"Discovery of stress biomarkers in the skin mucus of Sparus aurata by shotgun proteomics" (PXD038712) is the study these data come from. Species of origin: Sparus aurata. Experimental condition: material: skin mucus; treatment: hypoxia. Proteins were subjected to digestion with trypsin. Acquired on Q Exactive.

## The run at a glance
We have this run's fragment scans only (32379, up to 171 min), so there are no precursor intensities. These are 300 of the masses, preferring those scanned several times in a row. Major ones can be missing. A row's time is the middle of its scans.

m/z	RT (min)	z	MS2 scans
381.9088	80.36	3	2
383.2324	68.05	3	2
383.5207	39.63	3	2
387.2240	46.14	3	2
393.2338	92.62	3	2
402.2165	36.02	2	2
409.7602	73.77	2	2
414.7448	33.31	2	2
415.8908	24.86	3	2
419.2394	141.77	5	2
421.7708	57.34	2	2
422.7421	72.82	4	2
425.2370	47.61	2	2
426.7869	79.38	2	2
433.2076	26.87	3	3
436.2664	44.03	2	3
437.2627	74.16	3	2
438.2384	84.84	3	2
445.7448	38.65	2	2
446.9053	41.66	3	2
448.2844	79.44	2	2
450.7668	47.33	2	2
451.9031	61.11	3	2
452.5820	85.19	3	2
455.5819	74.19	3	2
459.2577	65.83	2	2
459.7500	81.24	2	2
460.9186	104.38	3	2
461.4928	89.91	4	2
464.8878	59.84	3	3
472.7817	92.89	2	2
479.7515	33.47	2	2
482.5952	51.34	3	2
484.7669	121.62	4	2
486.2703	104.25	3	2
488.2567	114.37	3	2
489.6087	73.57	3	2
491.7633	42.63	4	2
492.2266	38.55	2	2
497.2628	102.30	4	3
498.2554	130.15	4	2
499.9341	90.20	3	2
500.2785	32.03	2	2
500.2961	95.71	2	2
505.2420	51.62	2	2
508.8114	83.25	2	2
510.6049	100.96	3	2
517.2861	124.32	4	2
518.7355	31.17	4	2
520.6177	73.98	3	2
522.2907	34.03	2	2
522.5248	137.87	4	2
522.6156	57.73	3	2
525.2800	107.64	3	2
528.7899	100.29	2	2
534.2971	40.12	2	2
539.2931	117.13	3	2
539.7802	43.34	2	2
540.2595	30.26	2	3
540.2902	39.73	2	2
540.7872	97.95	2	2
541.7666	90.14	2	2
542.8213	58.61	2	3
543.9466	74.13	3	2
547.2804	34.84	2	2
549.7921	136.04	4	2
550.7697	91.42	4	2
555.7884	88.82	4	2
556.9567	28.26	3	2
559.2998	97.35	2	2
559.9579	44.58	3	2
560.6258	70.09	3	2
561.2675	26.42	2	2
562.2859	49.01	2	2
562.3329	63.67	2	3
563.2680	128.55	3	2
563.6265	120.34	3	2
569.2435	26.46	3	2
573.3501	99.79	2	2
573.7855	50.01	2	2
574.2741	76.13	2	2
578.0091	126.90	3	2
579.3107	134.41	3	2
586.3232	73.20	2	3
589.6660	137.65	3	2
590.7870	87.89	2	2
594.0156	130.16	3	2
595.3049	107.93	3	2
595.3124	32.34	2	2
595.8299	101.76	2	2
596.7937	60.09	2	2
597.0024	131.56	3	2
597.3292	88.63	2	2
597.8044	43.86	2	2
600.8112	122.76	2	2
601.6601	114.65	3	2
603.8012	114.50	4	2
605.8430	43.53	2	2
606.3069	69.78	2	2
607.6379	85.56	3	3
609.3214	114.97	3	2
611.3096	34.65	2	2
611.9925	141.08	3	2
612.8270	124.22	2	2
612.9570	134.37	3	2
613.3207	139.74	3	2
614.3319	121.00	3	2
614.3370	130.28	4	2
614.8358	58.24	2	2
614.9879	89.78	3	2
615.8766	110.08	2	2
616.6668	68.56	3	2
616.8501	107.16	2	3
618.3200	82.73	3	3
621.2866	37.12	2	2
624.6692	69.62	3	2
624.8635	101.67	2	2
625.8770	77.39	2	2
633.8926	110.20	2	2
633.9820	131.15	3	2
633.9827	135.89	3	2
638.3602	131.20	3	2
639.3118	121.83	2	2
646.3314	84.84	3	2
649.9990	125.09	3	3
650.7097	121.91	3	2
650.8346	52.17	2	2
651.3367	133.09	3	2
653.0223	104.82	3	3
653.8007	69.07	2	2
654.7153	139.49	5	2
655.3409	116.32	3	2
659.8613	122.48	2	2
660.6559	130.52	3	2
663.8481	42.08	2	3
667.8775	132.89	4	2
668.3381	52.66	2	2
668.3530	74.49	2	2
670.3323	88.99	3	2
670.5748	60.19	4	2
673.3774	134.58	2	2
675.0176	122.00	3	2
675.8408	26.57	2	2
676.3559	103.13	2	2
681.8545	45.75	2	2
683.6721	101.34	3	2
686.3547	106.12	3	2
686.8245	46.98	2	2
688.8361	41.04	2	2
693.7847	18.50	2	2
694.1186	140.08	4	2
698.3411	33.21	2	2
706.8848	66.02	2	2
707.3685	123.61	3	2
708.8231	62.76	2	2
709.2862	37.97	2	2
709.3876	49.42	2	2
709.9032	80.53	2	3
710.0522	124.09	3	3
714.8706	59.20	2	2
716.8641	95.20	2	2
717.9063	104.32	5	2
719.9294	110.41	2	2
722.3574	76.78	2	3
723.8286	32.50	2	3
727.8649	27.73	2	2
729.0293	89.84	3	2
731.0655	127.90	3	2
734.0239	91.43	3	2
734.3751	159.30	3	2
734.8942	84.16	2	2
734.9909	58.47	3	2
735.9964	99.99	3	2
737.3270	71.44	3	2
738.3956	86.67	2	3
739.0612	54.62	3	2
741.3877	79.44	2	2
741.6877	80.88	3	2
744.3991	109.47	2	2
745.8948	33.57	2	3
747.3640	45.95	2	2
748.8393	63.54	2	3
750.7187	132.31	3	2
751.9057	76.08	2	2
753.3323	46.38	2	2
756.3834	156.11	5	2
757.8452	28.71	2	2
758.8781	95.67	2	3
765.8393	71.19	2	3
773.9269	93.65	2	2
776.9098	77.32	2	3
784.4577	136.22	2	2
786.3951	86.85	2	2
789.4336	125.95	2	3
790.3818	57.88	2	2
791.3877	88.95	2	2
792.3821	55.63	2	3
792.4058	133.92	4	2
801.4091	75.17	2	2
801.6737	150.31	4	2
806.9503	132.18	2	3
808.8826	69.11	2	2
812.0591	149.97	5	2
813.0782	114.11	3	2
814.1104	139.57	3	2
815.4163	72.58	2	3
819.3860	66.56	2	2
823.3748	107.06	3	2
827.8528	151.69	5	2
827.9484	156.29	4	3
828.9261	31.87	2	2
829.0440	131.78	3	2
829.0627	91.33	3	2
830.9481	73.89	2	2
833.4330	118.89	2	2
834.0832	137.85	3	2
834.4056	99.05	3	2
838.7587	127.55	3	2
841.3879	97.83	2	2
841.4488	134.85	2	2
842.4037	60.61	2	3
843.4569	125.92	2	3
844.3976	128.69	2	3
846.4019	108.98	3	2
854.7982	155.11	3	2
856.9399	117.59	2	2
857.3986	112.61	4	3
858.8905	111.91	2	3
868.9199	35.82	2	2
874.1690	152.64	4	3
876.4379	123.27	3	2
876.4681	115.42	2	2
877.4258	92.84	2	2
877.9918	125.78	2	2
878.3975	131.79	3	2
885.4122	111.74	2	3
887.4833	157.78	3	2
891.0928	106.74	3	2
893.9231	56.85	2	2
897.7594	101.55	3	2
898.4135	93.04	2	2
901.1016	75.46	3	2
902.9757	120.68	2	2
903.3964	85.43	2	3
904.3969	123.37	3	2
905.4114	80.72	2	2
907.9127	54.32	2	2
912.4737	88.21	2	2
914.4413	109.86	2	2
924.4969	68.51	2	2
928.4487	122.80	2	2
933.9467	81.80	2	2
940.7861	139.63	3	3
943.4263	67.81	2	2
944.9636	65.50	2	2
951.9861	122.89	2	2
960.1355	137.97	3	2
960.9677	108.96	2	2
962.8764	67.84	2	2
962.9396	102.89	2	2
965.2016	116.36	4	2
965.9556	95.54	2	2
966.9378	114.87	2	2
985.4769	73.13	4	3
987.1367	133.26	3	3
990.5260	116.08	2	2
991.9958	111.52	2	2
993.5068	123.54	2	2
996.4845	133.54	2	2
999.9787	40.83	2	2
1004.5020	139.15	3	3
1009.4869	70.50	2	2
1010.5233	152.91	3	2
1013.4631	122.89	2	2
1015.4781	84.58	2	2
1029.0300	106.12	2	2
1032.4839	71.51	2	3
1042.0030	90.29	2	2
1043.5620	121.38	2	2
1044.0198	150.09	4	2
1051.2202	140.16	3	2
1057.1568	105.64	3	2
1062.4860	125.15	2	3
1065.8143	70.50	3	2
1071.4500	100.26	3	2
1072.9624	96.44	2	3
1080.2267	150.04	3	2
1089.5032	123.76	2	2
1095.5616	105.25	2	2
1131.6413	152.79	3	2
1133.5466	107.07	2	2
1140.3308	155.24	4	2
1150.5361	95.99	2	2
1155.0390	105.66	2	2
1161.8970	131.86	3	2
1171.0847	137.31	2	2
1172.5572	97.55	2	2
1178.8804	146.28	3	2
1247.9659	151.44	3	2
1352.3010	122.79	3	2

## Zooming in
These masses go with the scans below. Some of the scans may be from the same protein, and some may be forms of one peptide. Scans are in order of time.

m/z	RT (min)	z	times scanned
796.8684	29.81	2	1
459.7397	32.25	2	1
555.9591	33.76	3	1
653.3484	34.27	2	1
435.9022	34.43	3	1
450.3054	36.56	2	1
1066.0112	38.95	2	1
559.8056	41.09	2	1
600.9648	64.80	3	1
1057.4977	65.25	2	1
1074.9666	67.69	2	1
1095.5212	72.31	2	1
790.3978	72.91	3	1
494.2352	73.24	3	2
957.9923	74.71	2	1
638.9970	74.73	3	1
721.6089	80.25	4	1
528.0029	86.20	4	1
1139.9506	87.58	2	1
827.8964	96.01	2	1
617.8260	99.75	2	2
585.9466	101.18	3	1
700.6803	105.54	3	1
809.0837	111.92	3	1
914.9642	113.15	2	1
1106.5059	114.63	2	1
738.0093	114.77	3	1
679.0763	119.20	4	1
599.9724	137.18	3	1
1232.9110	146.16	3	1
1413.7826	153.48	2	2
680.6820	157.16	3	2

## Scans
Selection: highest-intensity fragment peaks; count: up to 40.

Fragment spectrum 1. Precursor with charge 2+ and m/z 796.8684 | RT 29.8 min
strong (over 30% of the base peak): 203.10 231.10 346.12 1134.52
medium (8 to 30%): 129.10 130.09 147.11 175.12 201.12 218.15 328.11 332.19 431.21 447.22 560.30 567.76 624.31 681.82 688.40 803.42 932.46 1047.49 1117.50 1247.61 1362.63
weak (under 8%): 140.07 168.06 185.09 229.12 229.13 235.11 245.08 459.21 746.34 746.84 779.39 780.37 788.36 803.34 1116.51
Assigned peaks: 129.10 is y1-H2O, 130.09 is y1-NH3, 147.11 is y1, 201.12 is y2-NH3, 203.10 is a2, 218.15 is y2, 229.12 is int(DL), 231.10 is b2, 245.08 is int(ED), 328.11 is b3-H2O, 332.19 is y3, 346.12 is b3, 431.21 is a4, 447.22 is y4, 459.21 is b4, 560.30 is y5, 567.76 is y10²⁺, 624.31 is y11²⁺, 681.82 is y12²⁺, 688.40 is y6, 746.34 is y13²⁺, 746.84 is y13²⁺ isotope, 803.42 is y7, 932.46 is y8, 1047.49 is y9, 1116.51 is y10-H2O, 1117.50 is y10-NH3, 1134.52 is y10, 1247.61 is y11, 1362.63 is y12
Best match: TEDLSDEDKLDNAK
Est. probability: 99%
Other possibilities: none in contention
Protein: Plastin-3 (LOC115568982, A0A671WPF7)

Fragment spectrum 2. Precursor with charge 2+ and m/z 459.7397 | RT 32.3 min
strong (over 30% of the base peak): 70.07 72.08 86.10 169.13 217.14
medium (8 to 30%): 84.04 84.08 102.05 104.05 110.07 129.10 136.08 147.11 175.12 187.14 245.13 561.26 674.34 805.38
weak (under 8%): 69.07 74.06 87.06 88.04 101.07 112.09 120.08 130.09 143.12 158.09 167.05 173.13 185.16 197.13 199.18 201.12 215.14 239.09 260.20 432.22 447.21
Assigned peaks: 84.04 is immonium E-H2O, 86.10 is immonium L/I, 101.07 is immonium Q, 102.05 is immonium E, 104.05 is immonium M, 112.09 is immonium R-NH3, 158.09 is y1-NH3, 175.12 is y1, 217.14 is a2, 245.13 is b2, 432.22 is y3, 561.26 is y4, 674.34 is y5, 805.38 is y6
Best match: IMLEQER
Est. probability: 99%
Other possibilities: none in contention
Protein: Kinesin-like protein (KIF5B, A0A671WMP3)

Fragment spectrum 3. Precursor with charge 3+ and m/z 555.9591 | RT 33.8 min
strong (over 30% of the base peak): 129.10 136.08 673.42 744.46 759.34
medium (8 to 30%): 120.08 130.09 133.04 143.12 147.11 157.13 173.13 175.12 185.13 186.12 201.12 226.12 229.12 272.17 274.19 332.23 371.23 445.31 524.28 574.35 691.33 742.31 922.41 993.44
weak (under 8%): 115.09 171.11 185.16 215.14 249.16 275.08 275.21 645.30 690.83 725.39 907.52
Assigned peaks: 129.10 is y1-H2O, 130.09 is y1-NH3, 133.04 is immonium C(cam), 136.08 is immonium Y, 143.12 is int(AV-CO), 147.11 is y1, 171.11 is int(AV), 186.12 is int(GK), 201.12 is int(VE-CO), 229.12 is int(VE), 275.08 is int(NC(cam)), 275.21 is y2, 332.23 is y3, 371.23 is b3, 445.31 is y4, 574.35 is y5, 645.30 is b5, 673.42 is y6, 742.31 is b6-NH3, 744.46 is y7, 759.34 is b6, 907.52 is y8, 922.41 is b7, 993.44 is b8
Best match: KIENC(cam)NYAVELGKK
Est. probability: 99%
Other possibilities: none in contention
Protein: Plastin-3 (LOC115568982, A0A671WPF7)

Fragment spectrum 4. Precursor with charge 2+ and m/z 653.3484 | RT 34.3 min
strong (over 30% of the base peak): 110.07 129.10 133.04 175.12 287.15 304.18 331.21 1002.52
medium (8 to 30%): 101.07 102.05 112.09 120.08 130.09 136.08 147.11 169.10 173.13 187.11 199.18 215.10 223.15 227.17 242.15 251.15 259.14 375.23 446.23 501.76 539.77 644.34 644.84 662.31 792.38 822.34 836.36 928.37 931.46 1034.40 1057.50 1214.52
Assigned peaks: 102.05 is immonium E, 112.09 is immonium R-NH3, 120.08 is immonium F, 175.12 is y1, 259.14 is y2-NH3, 287.15 is b2-NH3, 304.18 is b2, 375.23 is y3, 501.76 is y9²⁺, 644.34 is parent-H2O²⁺, 644.84 is parent-NH3²⁺, 792.38 is y7, 931.46 is b8, 1002.52 is y9
Best match: FRPLNSSEVTR
Est. probability: 90%
Other possibilities: none in contention
Protein: Kinesin-like protein (KIF5B, A0A671WMP3)

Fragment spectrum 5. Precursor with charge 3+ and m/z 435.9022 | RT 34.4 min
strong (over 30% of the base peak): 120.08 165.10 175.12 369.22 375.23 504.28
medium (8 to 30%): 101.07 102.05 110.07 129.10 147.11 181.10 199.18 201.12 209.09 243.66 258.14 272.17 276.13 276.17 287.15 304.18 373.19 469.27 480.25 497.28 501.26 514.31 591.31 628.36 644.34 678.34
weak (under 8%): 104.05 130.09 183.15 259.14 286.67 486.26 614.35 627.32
The same neutral mass as scan 4, in a different charge state and at about the same time. The peaks in common include that scan's b2, y1 and y3.
Assigned peaks: 102.05 is immonium E, 120.08 is immonium F, 175.12 is y1, 201.12 is int(VT), 259.14 is y2-NH3, 276.17 is y2, 287.15 is b2-NH3, 304.18 is b2, 375.23 is y3, 486.26 is y4-H2O, 497.28 is b4-NH3, 504.28 is y4, 514.31 is b4, 591.31 is y5, 628.36 is b5, 678.34 is y6
Best match: FRPLNSSEVTR
Est. probability: 99%
Other possibilities: none in contention
Protein: Kinesin-like protein (KIF5B, A0A671WMP3)

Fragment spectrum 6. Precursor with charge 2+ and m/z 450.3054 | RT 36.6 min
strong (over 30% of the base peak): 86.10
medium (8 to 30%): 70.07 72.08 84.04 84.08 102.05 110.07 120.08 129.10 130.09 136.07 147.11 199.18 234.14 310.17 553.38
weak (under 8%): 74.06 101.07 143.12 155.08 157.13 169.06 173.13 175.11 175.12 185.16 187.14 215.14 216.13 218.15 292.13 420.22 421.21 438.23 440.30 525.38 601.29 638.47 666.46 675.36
Assigned peaks: 72.08 is immonium V, 84.08 is immonium K-NH3, 86.10 is immonium L/I, 129.10 is y1-H2O, 130.09 is y1-NH3, 147.11 is y1, 216.13 is y2-H2O, 234.14 is y2, 440.30 is b4, 525.38 is a5, 553.38 is b5, 638.47 is a6, 666.46 is b6
Best match: RALVILSK
Est. probability: 98%
Other possibilities: none in contention
Protein: protein deglycase (PARK7, A0A671VZE2)

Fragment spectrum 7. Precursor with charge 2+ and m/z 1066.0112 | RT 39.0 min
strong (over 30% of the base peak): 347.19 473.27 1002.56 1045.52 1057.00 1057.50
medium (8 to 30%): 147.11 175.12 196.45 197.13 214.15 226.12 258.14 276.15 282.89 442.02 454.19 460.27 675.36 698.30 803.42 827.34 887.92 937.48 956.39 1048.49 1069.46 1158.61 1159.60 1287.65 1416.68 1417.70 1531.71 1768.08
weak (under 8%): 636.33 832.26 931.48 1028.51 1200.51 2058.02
Assigned peaks: 147.11 is y1, 214.15 is a2, 258.14 is y2-H2O, 276.15 is y2, 347.19 is y3, 454.19 is b4-H2O, 460.27 is y4, 675.36 is y6, 698.30 is b6-NH3, 803.42 is y7, 827.34 is b7-NH3, 887.92 is y15²⁺, 931.48 is y8, 956.39 is b8-NH3, 1045.52 is y9, 1057.00 is parent-H2O²⁺, 1057.50 is parent-NH3²⁺, 1069.46 is b9-NH3, 1158.61 is y10, 1159.60 is y10 isotope, 1287.65 is y11, 1416.68 is y12, 1417.70 is y12 isotope, 1531.71 is y13
Best match: QLDDKDEEINQQSQLAEK
Est. probability: 99%
Other possibilities: none in contention
Protein: Kinesin-like protein (KIF5B, A0A671WMP3)

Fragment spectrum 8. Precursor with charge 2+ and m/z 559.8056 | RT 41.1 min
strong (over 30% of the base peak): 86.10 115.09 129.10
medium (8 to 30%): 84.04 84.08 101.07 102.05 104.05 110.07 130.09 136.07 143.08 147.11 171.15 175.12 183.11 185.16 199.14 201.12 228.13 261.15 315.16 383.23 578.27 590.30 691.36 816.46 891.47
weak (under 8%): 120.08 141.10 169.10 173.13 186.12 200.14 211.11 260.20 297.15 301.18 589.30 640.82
Assigned peaks: 84.04 is immonium E-H2O, 84.08 is immonium K-NH3, 86.10 is immonium L/I, 102.05 is immonium E, 129.10 is y1-H2O, 130.09 is y1-NH3, 147.11 is y1, 200.14 is a2, 211.11 is b2-NH3, 228.13 is b2, 261.15 is y2, 297.15 is b3-H2O, 315.16 is b3, 578.27 is y5, 691.36 is y6, 891.47 is y8
Best match: LNSLLTSENK
Est. probability: 99%
Other possibilities: none in contention
Protein: E3 ubiquitin protein ligase (RNF20, A0A671WVH7)

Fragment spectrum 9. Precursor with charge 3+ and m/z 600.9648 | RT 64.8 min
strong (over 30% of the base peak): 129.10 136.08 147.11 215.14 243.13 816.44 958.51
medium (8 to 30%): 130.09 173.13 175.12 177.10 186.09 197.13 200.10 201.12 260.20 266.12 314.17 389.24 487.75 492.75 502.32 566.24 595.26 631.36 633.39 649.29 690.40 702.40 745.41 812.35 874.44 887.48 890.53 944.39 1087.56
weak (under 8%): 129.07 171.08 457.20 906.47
Assigned peaks: 129.07 is b2, 129.10 is y1-H2O, 130.09 is y1-NH3, 136.08 is immonium Y, 147.11 is y1, 260.20 is y2, 266.12 is b3, 566.24 is b5, 690.40 is y6, 906.47 is y8
Best match: GAHYHLTDSEETSILK
Est. probability: 90%
Other possibilities: none in contention
Protein: Nuclear factor of kappa light polypeptide gene enhancer in B-cells 2 (p49/p100) (nfkb2, A0A671Y4H0)
Apparently also in the isolation window: LEAANAELELK [z=2] - 243.13 is b2, 314.17 is b3, 389.24 is y3, 502.32 is y4, 631.36 is y5, 702.40 is y6, 816.44 is y7, 887.48 is y8, 958.51 is y9, 1087.56 is y10

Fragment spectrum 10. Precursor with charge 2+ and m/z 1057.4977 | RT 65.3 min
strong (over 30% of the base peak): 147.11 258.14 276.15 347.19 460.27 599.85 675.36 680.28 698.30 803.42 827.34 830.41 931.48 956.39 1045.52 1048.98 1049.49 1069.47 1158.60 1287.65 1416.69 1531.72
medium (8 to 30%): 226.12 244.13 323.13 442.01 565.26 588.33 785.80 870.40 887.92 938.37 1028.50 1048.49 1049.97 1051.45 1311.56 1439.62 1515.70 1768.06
Relative to scan 7, this peptide measures about 17.03 Da lighter. The peaks in common include scan 7's y7, y8, y9, y10, y11, y12, y13 and y15²⁺.
Assigned peaks: 147.11 is y1, 244.13 is int(DK), 258.14 is y2-H2O, 276.15 is y2, 347.19 is y3, 460.27 is y4, 565.26 is b5-H2O, 588.33 is y5, 675.36 is y6, 680.28 is b6-H2O, 698.30 is b6, 803.42 is y7, 827.34 is b7, 830.41 is y14²⁺, 887.92 is y15²⁺, 931.48 is y8, 938.37 is b8-H2O, 956.39 is b8, 1028.50 is y9-NH3, 1045.52 is y9, 1048.49 is parent-H2O²⁺, 1048.98 is parent-NH3²⁺, 1049.49 is parent-NH3²⁺ isotope, 1051.45 is b9-H2O, 1069.47 is b9, 1158.60 is y10, 1287.65 is y11, 1311.56 is b11, 1416.69 is y12, 1439.62 is b12, 1531.72 is y13
Best match: (pyro)-QLDDKDEEINQQSQLAEK
Est. probability: 99%
Other possibilities: none in contention
Protein: Kinesin-like protein (KIF5B, A0A671WMP3)

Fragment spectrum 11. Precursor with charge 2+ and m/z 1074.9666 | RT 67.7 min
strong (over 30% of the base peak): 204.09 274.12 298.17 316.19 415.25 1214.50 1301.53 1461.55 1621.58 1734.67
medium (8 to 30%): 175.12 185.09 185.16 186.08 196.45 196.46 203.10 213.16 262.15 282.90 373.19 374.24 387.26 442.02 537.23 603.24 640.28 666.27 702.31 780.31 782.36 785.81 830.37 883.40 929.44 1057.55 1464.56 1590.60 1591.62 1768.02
Assigned peaks: 185.09 is b2-H2O, 185.16 is int(IV-CO), 203.10 is b2, 213.16 is int(IV), 274.12 is int(IC(cam)), 298.17 is b3-H2O, 316.19 is b3, 373.19 is int(VIC(cam)), 387.26 is a4, 415.25 is b4, 537.23 is y4, 666.27 is y5, 780.31 is y6, 1214.50 is y10, 1301.53 is y11, 1461.55 is y12, 1621.58 is y13, 1734.67 is y14
Best match: TTIVIC(cam)C(cam)SPSSYNEC(cam)ETK
Est. probability: 99%
Other possibilities: none in contention
Protein: Kinesin-like protein (KIF5B, A0A671WMP3)

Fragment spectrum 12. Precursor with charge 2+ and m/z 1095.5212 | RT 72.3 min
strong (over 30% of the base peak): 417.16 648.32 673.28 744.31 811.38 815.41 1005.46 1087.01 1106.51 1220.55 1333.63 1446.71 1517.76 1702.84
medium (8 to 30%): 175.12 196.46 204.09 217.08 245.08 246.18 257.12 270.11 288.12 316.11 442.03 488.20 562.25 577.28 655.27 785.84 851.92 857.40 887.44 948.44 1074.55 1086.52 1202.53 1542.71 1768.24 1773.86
Assigned peaks: 217.08 is int(TD), 245.08 is int(DE), 246.18 is y2, 257.12 is int(AGQ), 270.11 is b3-H2O, 288.12 is b3, 316.11 is int(DEA), 417.16 is b4, 488.20 is b5, 577.28 is y5, 648.32 is y6, 655.27 is b7-H2O, 673.28 is b7, 744.31 is b8, 811.38 is y7, 851.92 is y16²⁺, 857.40 is b9, 887.44 is y17²⁺, 948.44 is y8, 1005.46 is y9, 1086.52 is parent-H2O²⁺, 1087.01 is parent-NH3²⁺, 1106.51 is y10, 1202.53 is y11-H2O, 1220.55 is y11, 1333.63 is y12, 1446.71 is y13, 1517.76 is y14, 1542.71 is b15, 1702.84 is y16, 1773.86 is y17
Best match: ATDEAGQALLNTGHYASDEVK
Est. probability: 99%
Other possibilities: none in contention
Protein: Spectrin alpha chain, non-erythrocytic 1 (SPTAN1, A0A671Y1M2)

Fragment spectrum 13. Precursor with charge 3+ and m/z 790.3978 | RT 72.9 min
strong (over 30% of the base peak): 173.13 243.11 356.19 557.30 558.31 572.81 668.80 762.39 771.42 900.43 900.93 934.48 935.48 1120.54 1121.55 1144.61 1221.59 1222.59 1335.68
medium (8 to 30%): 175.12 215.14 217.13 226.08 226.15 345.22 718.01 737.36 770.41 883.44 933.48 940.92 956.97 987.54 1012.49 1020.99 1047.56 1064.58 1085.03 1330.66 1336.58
Assigned peaks: 173.13 is a2, 175.12 is y1, 883.44 is y8, 900.43 is y16²⁺, 900.93 is y16²⁺ isotope, 956.97 is y17²⁺, 1012.49 is y18-NH3²⁺, 1020.99 is y18²⁺, 1085.03 is y19²⁺
Best match: SLQQLAEDRSNMLGSAHEVQR
Est. probability: 90%
Other possibilities: none in contention
Protein: Spectrin alpha chain, non-erythrocytic 1 (SPTAN1, A0A671Y1M2)

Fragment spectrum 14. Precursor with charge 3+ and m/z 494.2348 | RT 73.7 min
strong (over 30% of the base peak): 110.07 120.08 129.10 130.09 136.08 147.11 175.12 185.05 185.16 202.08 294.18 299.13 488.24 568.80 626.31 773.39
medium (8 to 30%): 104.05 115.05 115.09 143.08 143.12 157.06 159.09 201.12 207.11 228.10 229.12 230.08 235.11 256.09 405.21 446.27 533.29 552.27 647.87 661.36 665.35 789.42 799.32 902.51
Assigned peaks: 120.08 is immonium F, 129.10 is y1-H2O, 130.09 is y1-NH3, 147.11 is y1, 202.08 is a2, 230.08 is b2, 294.18 is y2, 405.21 is y3-H2O, 552.27 is y4, 568.80 is y9²⁺, 626.31 is y10²⁺, 665.35 is y5, 799.32 is b7-NH3
Best match: DNDSRIDLEEFK
Est. probability: 99%
Other possibilities: none in contention
Protein: Plastin-3 (LOC115568982, A0A671WPF7)

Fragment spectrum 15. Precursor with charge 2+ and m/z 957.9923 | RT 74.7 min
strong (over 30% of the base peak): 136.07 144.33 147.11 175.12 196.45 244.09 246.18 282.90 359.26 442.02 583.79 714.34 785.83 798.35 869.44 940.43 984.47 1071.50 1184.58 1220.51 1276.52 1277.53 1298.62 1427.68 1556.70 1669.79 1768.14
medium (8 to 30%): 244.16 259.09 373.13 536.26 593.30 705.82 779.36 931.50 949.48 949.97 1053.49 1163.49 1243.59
Assigned peaks: 147.11 is y1, 244.09 is int(EN), 246.18 is y2, 259.09 is int(EE), 359.26 is y3, 373.13 is int(EEN), 536.26 is b9²⁺, 583.79 is b10-H2O²⁺, 705.82 is b12-NH3²⁺, 714.34 is b12²⁺, 869.44 is b7, 931.50 is y8, 984.47 is b8, 1053.49 is b9-H2O, 1071.50 is b9, 1184.58 is b10, 1298.62 is b11, 1427.68 is b12, 1556.70 is b13, 1669.79 is b14
Best match: RQLEENVDSLNEELVK
Est. probability: 99%
Other possibilities: none in contention
Protein: Kinesin-like protein (KIF5B, A0A671WMP3)

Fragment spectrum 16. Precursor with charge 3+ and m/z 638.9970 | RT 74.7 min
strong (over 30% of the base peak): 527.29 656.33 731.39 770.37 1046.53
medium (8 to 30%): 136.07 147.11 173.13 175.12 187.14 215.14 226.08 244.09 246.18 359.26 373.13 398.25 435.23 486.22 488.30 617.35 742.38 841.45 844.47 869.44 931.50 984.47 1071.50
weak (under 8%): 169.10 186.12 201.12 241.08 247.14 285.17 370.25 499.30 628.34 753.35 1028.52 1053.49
The same neutral mass as scan 15, in a different charge state and at about the same time. Shared peaks include that scan's b7, b8, b9, y1, y2, y3 and y8.
Assigned peaks: 147.11 is y1, 173.13 is int(SL-CO), 201.12 is int(SL), 226.08 is int(EN-H2O), 244.09 is int(EN), 246.18 is y2, 285.17 is b2, 359.26 is y3, 370.25 is a3, 373.13 is int(EEN), 398.25 is b3, 435.23 is b7²⁺, 486.22 is int(LEEN), 488.30 is y4, 499.30 is a4, 527.29 is b4, 617.35 is y5, 628.34 is a5, 656.33 is b5, 731.39 is y6, 742.38 is a6, 753.35 is b6-NH3, 770.37 is b6, 841.45 is a7, 844.47 is y7, 869.44 is b7, 931.50 is y8, 984.47 is b8, 1028.52 is y9-H2O, 1046.53 is y9, 1053.49 is b9-H2O, 1071.50 is b9
Best match: RQLEENVDSLNEELVK
Est. probability: 99%
Other possibilities: none in contention
Protein: Kinesin-like protein (KIF5B, A0A671WMP3)

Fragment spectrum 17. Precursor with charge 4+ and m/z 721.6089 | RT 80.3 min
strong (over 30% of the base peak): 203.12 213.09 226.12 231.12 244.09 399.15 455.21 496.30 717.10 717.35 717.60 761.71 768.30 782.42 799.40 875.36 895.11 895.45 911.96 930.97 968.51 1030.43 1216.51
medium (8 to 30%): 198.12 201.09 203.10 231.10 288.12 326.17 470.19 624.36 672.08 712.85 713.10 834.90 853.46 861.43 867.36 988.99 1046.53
Assigned peaks: 201.09 is b2, 288.12 is int(ATD), 399.15 is b4-H2O, 470.19 is b5-H2O, 496.30 is y4, 624.36 is y5, 717.10 is parent-H2O⁴⁺, 717.35 is parent-NH3⁴⁺, 717.60 is parent-NH3⁴⁺ isotope, 761.71 is y20³⁺, 782.42 is y7, 799.40 is y21³⁺, 853.46 is y8, 861.43 is y23³⁺, 895.11 is y24³⁺, 895.45 is y24³⁺ isotope, 930.97 is y16²⁺
Best match: EATDAIGHLDHQQREDITASAQHALR
Est. probability: 90%
Other possibilities: none in contention
Protein: Interleukin enhancer binding factor 3b (ILF3, A0A671Y3T2)

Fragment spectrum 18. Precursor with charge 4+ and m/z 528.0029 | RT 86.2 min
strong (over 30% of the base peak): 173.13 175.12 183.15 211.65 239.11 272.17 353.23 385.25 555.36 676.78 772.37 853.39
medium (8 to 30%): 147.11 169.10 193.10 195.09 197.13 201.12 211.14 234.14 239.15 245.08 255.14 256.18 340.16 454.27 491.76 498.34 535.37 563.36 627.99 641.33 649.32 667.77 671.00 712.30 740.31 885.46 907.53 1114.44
Assigned peaks: 175.12 is y1, 183.15 is int(IP-CO), 211.14 is int(IP), 239.11 is b2, 255.14 is y2-NH3, 272.17 is y2, 340.16 is b3, 385.25 is y3, 498.34 is y4, 555.36 is y5, 667.77 is b12-H2O²⁺, 676.78 is b12²⁺, 712.30 is b13²⁺
Best match: THTMEGNLHDTDAMGIIPR
Est. probability: 99%
Other possibilities: none in contention
Protein: Kinesin-like protein (KIF5B, A0A671WMP3)

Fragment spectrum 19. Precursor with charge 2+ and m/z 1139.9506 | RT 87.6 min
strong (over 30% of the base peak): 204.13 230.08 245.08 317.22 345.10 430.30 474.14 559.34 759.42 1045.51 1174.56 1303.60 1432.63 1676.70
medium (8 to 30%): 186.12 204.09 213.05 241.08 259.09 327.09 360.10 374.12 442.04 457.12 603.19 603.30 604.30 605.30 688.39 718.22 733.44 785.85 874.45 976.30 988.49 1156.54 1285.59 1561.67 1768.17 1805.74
Assigned peaks: 186.12 is y2-H2O, 204.13 is y2, 213.05 is b2-NH3, 230.08 is b2, 241.08 is int(EE-H2O), 245.08 is int(DE), 259.09 is int(EE), 317.22 is y3, 327.09 is b3-H2O, 345.10 is b3, 360.10 is int(DDE), 374.12 is int(DEE), 430.30 is y4, 457.12 is b4-NH3, 474.14 is b4, 559.34 is y5, 603.19 is b5, 688.39 is y6, 718.22 is b6, 759.42 is y7, 874.45 is y8, 976.30 is b8, 988.49 is y9, 1045.51 is y10, 1156.54 is y11-H2O, 1174.56 is y11, 1285.59 is y12-H2O, 1303.60 is y12, 1432.63 is y13, 1561.67 is y14, 1676.70 is y15, 1805.74 is y16
Best match: NDDEEDEEEEGNDAEELLGK
Est. probability: 99%
Other possibilities: none in contention
Protein: FACT complex subunit (SUPT16H, A0A671XDS0)

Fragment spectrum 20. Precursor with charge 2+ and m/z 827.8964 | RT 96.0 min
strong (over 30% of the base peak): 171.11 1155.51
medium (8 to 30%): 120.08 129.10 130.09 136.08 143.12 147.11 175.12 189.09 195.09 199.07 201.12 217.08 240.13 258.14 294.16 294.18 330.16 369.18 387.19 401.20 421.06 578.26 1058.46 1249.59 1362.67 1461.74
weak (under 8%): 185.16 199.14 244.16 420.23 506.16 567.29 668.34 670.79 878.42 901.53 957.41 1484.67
Assigned peaks: 120.08 is immonium F, 129.10 is y1-H2O, 130.09 is y1-NH3, 143.12 is a2, 147.11 is y1, 171.11 is b2, 189.09 is int(SE-CO), 199.07 is int(SE-H2O), 217.08 is int(SE), 240.13 is b3-H2O, 258.14 is b3, 330.16 is int(SEL), 369.18 is b4-H2O, 387.19 is b4, 420.23 is y3, 567.29 is y4, 578.26 is y9²⁺, 668.34 is y5, 957.41 is y7, 1058.46 is y8, 1155.51 is y9, 1484.67 is y12
Best match: AVSELPTEC(cam)TFC(cam)LK
Est. probability: 99%
Other possibilities: none in contention
Protein: Zinc finger TRAF-type-containing protein 1 (ZFTRAF1, A0A671U717)

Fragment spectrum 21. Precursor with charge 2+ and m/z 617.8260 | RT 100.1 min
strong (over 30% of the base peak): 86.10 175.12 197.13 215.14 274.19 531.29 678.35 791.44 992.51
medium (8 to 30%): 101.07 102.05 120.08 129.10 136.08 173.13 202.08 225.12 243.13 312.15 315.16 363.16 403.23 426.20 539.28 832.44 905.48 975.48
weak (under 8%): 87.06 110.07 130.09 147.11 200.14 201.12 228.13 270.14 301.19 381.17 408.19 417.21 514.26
Assigned peaks: 86.10 is immonium L/I, 87.06 is immonium N, 101.07 is immonium Q, 102.05 is a1, 120.08 is immonium F, 173.13 is int(LS-CO), 175.12 is y1, 200.14 is int(NL-CO), 201.12 is int(LS), 202.08 is int(SN), 215.14 is a2, 225.12 is b2-H2O, 228.13 is int(NL), 243.13 is b2, 274.19 is y2, 312.15 is b3-H2O, 315.16 is int(LSN), 403.23 is y3, 426.20 is b4-H2O, 514.26 is y4-NH3, 531.29 is y4, 539.28 is b5-H2O, 678.35 is y5, 791.44 is y6, 905.48 is y7, 975.48 is y8-NH3, 992.51 is y8
Best match: ELSNLFQEVR
Est. probability: 99%
Other possibilities: none in contention
Protein: Plastin-3 (LOC115568982, A0A671WPF7)

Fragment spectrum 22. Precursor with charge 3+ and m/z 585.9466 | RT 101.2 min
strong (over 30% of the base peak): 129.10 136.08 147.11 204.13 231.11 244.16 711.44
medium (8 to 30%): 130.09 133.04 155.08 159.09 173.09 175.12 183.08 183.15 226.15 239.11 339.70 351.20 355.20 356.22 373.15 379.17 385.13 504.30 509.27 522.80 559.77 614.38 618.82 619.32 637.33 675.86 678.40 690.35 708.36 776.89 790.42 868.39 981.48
Assigned peaks: 129.10 is y1-H2O, 130.09 is y1-NH3, 133.04 is immonium C(cam), 147.11 is y1, 204.13 is y2, 351.20 is y3, 373.15 is b3-NH3, 379.17 is b6-H2O²⁺, 509.27 is y5, 559.77 is y11²⁺, 619.32 is y7-H2O, 637.33 is y7, 690.35 is y8-H2O, 708.36 is y8, 868.39 is y9, 981.48 is y10
Best match: QFNFTHIC(cam)AGASAFGK
Est. probability: 99%
Other possibilities: none in contention
Protein: Electron transfer flavoprotein subunit alpha, mitochondrial (ETFA, A0A671XRW6)

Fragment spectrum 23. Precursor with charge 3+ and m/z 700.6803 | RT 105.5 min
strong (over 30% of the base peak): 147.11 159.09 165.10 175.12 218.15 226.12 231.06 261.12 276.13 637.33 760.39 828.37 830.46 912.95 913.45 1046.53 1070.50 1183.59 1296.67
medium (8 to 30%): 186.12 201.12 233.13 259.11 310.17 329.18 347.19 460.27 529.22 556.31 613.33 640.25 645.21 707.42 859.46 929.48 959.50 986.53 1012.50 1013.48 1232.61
Assigned peaks: 175.12 is y1, 259.11 is b2-NH3, 276.13 is b2, 828.37 is y6, 912.95 is y16²⁺, 913.45 is y16²⁺ isotope, 1012.50 is b9-H2O, 1013.48 is y8, 1070.50 is y9, 1183.59 is y10, 1296.67 is y11
Best match: FQGEENVIIGGKPYMFDR
Est. probability: 90%
Other possibilities: none in contention
Protein: Kinesin-like protein (KIF5B, A0A671WMP3)
Apparently also in the isolation window: DDANNDPQWSEEQLLEAK [z=3] - 147.11 is y1, 218.15 is y2, 231.06 is b2, 347.19 is y3, 460.27 is y4, 645.21 is b6, 830.46 is y7, 959.50 is y8, 1046.53 is y9, 1232.61 is y10

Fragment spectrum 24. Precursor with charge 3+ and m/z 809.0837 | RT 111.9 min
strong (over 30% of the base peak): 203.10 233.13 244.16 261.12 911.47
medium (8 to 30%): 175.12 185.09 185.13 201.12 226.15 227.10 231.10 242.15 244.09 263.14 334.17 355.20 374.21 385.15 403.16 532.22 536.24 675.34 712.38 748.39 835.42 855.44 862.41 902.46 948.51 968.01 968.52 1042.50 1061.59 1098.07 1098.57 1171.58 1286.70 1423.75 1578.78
Assigned peaks: 203.10 is a2, 226.15 is y2-H2O, 231.10 is b2, 244.16 is y2, 355.20 is y3-H2O, 374.21 is int(PYI), 536.24 is int(PETAH), 712.38 is y12²⁺, 902.46 is y16-H2O²⁺, 911.47 is y16²⁺, 968.01 is y17²⁺, 968.52 is y17²⁺ isotope, 1098.07 is y19²⁺, 1286.70 is y11, 1423.75 is y12
Best match: TEPYIPETAHGPYIQIIEEPK
Est. probability: 90%
Other possibilities: none in contention
Protein: Nuclear factor of kappa light polypeptide gene enhancer in B-cells 2 (p49/p100) (nfkb2, A0A671Y4H0)

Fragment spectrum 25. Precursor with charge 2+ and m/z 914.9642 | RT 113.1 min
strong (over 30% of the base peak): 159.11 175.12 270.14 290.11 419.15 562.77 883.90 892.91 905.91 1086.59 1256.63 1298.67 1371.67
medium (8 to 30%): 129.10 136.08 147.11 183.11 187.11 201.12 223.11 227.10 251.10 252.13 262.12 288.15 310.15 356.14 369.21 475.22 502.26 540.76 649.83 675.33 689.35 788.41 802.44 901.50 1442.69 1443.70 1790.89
Assigned peaks: 129.10 is y1-H2O, 147.11 is y1, 183.11 is b2-H2O, 201.12 is b2, 270.14 is b3-H2O, 288.15 is b3, 356.14 is int(PEE), 369.21 is b4-H2O, 675.33 is y6, 788.41 is y7, 901.50 is y8, 1256.63 is y11, 1371.67 is y12, 1442.69 is y13, 1443.70 is y13 isotope
Best match: VTSVADPEEILNEADVK
Est. probability: 99%
Other possibilities: none in contention
Protein: Translin-associated protein X (TSNAX, A0A671VLK0)

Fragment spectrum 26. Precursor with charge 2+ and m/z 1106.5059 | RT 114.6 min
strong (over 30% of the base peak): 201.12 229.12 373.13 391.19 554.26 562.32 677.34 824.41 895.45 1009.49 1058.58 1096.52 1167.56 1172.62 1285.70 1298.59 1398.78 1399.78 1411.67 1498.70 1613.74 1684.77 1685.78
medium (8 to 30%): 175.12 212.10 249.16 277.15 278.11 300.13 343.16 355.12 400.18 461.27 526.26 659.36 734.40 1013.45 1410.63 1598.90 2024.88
Assigned peaks: 201.12 is a2, 229.12 is b2, 300.13 is int(NGQ), 343.16 is b3, 400.18 is b4, 461.27 is y4, 562.32 is y5, 677.34 is y6, 824.41 is y7, 895.45 is y8, 1009.49 is y9, 1096.52 is y10, 1167.56 is y11, 1298.59 is y12, 1411.67 is y13, 1498.70 is y14, 1613.74 is y15, 1684.77 is y16, 1685.78 is y16 isotope
Best match: DLNGQADSLMASNAFDTSQVK
Est. probability: 90%
Other possibilities: none in contention
Protein: Spectrin alpha chain, non-erythrocytic 1 (SPTAN1, A0A671Y1M2)
Apparently also in the isolation window: EENIQTVLINPNIATVQTSK [z=2] - 373.13 is b3, 734.40 is y7, 1058.58 is y10, 1172.62 is y11, 1285.70 is y12, 1398.78 is y13, 1598.90 is y15

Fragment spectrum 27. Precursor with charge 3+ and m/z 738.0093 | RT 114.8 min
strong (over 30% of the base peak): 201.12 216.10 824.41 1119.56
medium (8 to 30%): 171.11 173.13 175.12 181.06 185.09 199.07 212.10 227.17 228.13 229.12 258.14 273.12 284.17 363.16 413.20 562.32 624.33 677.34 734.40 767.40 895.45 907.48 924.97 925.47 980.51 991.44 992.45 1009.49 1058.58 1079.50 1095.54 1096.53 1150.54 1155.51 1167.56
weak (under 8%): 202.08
The same neutral mass as scan 26, in a different charge state and at about the same time. The peaks in common include scan 26's b2, y5, y6, y7, y8, y9, y10 and y11.
Assigned peaks: 201.12 is a2, 229.12 is b2, 273.12 is int(ASN), 562.32 is y5, 677.34 is y6, 824.41 is y7, 895.45 is y8, 992.45 is y19²⁺, 1009.49 is y9, 1079.50 is y10-NH3, 1096.53 is y10, 1150.54 is y11-NH3, 1167.56 is y11
Best match: DLNGQADSLMASNAFDTSQVK
Est. probability: 90%
Other possibilities: none in contention
Protein: Spectrin alpha chain, non-erythrocytic 1 (SPTAN1, A0A671Y1M2)
Apparently also in the isolation window: SQFPSLDIEVDGGVGPDTIHK [z=3] - 216.10 is b2, 284.17 is y2, 363.16 is b3, 767.40 is y7, 980.51 is y10, 1095.54 is y11

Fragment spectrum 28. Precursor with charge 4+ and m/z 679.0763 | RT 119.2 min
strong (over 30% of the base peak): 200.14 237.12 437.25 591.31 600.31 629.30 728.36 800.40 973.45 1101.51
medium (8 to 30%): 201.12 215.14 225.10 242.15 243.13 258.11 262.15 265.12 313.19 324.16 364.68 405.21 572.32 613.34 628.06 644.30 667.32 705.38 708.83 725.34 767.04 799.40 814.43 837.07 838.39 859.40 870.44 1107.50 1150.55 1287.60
Assigned peaks: 215.14 is int(EL-CO), 225.10 is b2, 243.13 is int(EL), 258.11 is int(QE), 324.16 is b3, 364.68 is y6²⁺, 405.21 is y3, 437.25 is b4, 572.32 is a5, 600.31 is b5, 629.30 is y5, 644.30 is y11²⁺, 708.83 is y12²⁺, 728.36 is y6, 859.40 is y7, 973.45 is y8, 1101.51 is y9, 1287.60 is y11
Best match: HSVIYPTQEELESVQNMVSHTER
Est. probability: 99%
Other possibilities: none in contention
Protein: Interleukin enhancer binding factor 3b (ILF3, A0A671Y3T2)

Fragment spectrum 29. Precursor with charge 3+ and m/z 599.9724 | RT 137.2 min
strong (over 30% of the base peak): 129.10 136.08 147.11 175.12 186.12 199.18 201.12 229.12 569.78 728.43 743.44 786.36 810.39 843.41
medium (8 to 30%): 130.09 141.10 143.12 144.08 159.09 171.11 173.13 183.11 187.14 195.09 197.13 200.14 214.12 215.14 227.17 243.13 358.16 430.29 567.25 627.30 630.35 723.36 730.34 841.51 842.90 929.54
Assigned peaks: 175.12 is y1, 199.18 is a2, 227.17 is b2, 430.29 is y3, 569.78 is y9²⁺, 627.30 is y10²⁺, 730.34 is y6-NH3, 786.36 is y13²⁺, 842.90 is y14²⁺, 843.41 is y14²⁺ isotope
Best match: LLGNFDMFLSDDRVR
Est. probability: 90%
Other possibilities: none in contention
Protein: Ribosomal L1 domain-containing protein 1 (rsl1d1, A0A671V373)

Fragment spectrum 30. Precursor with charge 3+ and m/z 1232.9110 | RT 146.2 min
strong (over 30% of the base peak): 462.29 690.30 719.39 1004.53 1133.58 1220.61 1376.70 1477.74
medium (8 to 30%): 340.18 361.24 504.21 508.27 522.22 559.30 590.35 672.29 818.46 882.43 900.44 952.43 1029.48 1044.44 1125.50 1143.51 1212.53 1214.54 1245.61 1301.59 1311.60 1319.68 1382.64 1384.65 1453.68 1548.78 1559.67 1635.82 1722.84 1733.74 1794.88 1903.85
Assigned peaks: 340.18 is int(PLE), 361.24 is y3, 462.29 is y4, 504.21 is b5-H2O, 508.27 is int(PAPLE), 522.22 is b5, 590.35 is y5, 672.29 is b7-H2O, 690.30 is b7, 719.39 is y6, 818.46 is y7, 882.43 is b9-H2O, 900.44 is b9, 1004.53 is y8, 1029.48 is b10, 1133.58 is y9, 1220.61 is y10, 1301.59 is b14, 1319.68 is y11, 1376.70 is y12, 1477.74 is y13, 1548.78 is y14, 1635.82 is y15, 1722.84 is y16, 1733.74 is b18, 1903.85 is b20
Best match: GTSFEPAPLEGGSATSEDVAASSATGVSEWVEQTLTK
Est. probability: 90%
Other possibilities: none in contention
Protein: Electron transfer flavoprotein subunit alpha, mitochondrial (ETFA, A0A671XRW6)

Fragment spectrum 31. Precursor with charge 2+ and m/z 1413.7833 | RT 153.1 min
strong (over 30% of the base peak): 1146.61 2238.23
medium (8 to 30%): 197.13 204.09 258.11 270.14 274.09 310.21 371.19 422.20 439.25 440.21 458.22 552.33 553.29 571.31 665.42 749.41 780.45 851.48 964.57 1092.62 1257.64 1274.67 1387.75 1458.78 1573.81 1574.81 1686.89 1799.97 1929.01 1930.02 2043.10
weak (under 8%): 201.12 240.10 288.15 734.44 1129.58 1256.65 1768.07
Assigned peaks: 197.13 is int(PV), 201.12 is b2, 270.14 is b3-H2O, 288.15 is b3, 310.21 is int(IPV), 371.19 is b4-H2O, 439.25 is int(PVLE), 458.22 is b5-H2O, 552.33 is int(PVLEL), 571.31 is b6-H2O, 665.42 is int(PVLELI), 749.41 is y6, 1129.58 is y10-NH3, 1146.61 is y10, 1256.65 is y11-H2O, 1257.64 is y11-NH3, 1274.67 is y11, 1387.75 is y12, 1458.78 is y13, 1573.81 is y14, 1574.81 is y14 isotope, 1686.89 is y15, 1799.97 is y16, 1929.01 is y17, 1930.02 is y17 isotope, 2238.23 is y20
Best match: SISTSIPVLELIDALQPNSVNFELVK
Est. probability: 90%
Other possibilities: none in contention
Protein: Plastin-3 (LOC115568982, A0A671WPF7)

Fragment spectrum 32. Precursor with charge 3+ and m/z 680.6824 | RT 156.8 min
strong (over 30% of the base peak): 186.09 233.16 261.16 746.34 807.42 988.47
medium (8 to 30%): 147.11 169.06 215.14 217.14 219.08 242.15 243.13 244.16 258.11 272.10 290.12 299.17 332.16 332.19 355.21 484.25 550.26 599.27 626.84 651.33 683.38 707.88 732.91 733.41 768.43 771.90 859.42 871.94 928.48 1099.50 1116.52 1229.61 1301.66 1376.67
Assigned peaks: nothing assigned
Best match: none found

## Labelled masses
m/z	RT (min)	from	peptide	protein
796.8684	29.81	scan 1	TEDLSDEDKLDNAK	Plastin-3 (A0A671WPF7)
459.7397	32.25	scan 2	IMLEQER	KIF5B
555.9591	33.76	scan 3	KIENC(cam)NYAVELGKK	Plastin-3 (A0A671WPF7)
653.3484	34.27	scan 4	FRPLNSSEVTR	KIF5B
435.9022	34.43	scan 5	FRPLNSSEVTR	KIF5B
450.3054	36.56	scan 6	RALVILSK	PARK7
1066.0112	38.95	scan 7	QLDDKDEEINQQSQLAEK	KIF5B
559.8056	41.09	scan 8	LNSLLTSENK	RNF20
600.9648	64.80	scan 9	GAHYHLTDSEETSILK	nfkb2
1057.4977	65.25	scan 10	(pyro)-QLDDKDEEINQQSQLAEK	KIF5B
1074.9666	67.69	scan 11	TTIVIC(cam)C(cam)SPSSYNEC(cam)ETK	KIF5B
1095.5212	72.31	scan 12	ATDEAGQALLNTGHYASDEVK	SPTAN1
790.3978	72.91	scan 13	SLQQLAEDRSNMLGSAHEVQR	SPTAN1
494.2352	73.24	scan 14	DNDSRIDLEEFK	Plastin-3 (A0A671WPF7)
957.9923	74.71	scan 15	RQLEENVDSLNEELVK	KIF5B
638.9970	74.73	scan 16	RQLEENVDSLNEELVK	KIF5B
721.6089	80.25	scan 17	EATDAIGHLDHQQREDITASAQHALR	ILF3
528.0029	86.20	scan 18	THTMEGNLHDTDAMGIIPR	KIF5B
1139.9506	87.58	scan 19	NDDEEDEEEEGNDAEELLGK	SUPT16H
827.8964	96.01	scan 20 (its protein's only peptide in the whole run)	AVSELPTEC(cam)TFC(cam)LK	ZFTRAF1 (rests on one peptide)
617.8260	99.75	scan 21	ELSNLFQEVR	Plastin-3 (A0A671WPF7)
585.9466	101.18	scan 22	QFNFTHIC(cam)AGASAFGK	ETFA
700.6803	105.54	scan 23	FQGEENVIIGGKPYMFDR	KIF5B
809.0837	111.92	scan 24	TEPYIPETAHGPYIQIIEEPK	nfkb2
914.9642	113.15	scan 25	VTSVADPEEILNEADVK	TSNAX
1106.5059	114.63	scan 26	DLNGQADSLMASNAFDTSQVK	SPTAN1
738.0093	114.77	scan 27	DLNGQADSLMASNAFDTSQVK	SPTAN1
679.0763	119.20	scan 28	HSVIYPTQEELESVQNMVSHTER	ILF3
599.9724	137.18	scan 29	LLGNFDMFLSDDRVR	rsl1d1
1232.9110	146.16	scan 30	GTSFEPAPLEGGSATSEDVAASSATGVSEWVEQTLTK	ETFA
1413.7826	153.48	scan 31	SISTSIPVLELIDALQPNSVNFELVK	Plastin-3 (A0A671WPF7)
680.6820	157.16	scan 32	not assigned	-

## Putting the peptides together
- Scans 1, 3, 14, 21 and 31: 5 peptides of Plastin-3 (LOC115568982, A0A671WPF7). These scans cover residues 18-27, 45-56, 441-454 and 530-569 of its 612 residues.
- Scans 2, 4, 5, 7, 10, 11, 15, 16, 18 and 23: 7 peptides of Kinesin-like protein (KIF5B, A0A671WMP3). These scans cover residues 15-25, 33-50, 92-110, 296-313, 429-446, 658-673 and 738-744 of its 963 residues.
- Scans 9 and 24: 2 peptides of Nuclear factor of kappa light polypeptide gene enhancer in B-cells 2 (p49/p100) (nfkb2, A0A671Y4H0). These scans cover residues 25-45 and 161-176 of its 845 residues.
- Scans 12, 13, 26 and 27: 3 peptides of Spectrin alpha chain, non-erythrocytic 1 (SPTAN1, A0A671Y1M2). These scans cover residues 419-439, 1200-1220 and 1704-1724 of its 2481 residues.
- Scans 17 and 28: 2 peptides of Interleukin enhancer binding factor 3b (ILF3, A0A671Y3T2). These scans cover residues 24-46 and 294-319 of its 862 residues.
- Scans 22 and 30: 2 peptides of Electron transfer flavoprotein subunit alpha, mitochondrial (ETFA, A0A671XRW6). These scans cover residues 162-177 and 230-266 of its 392 residues.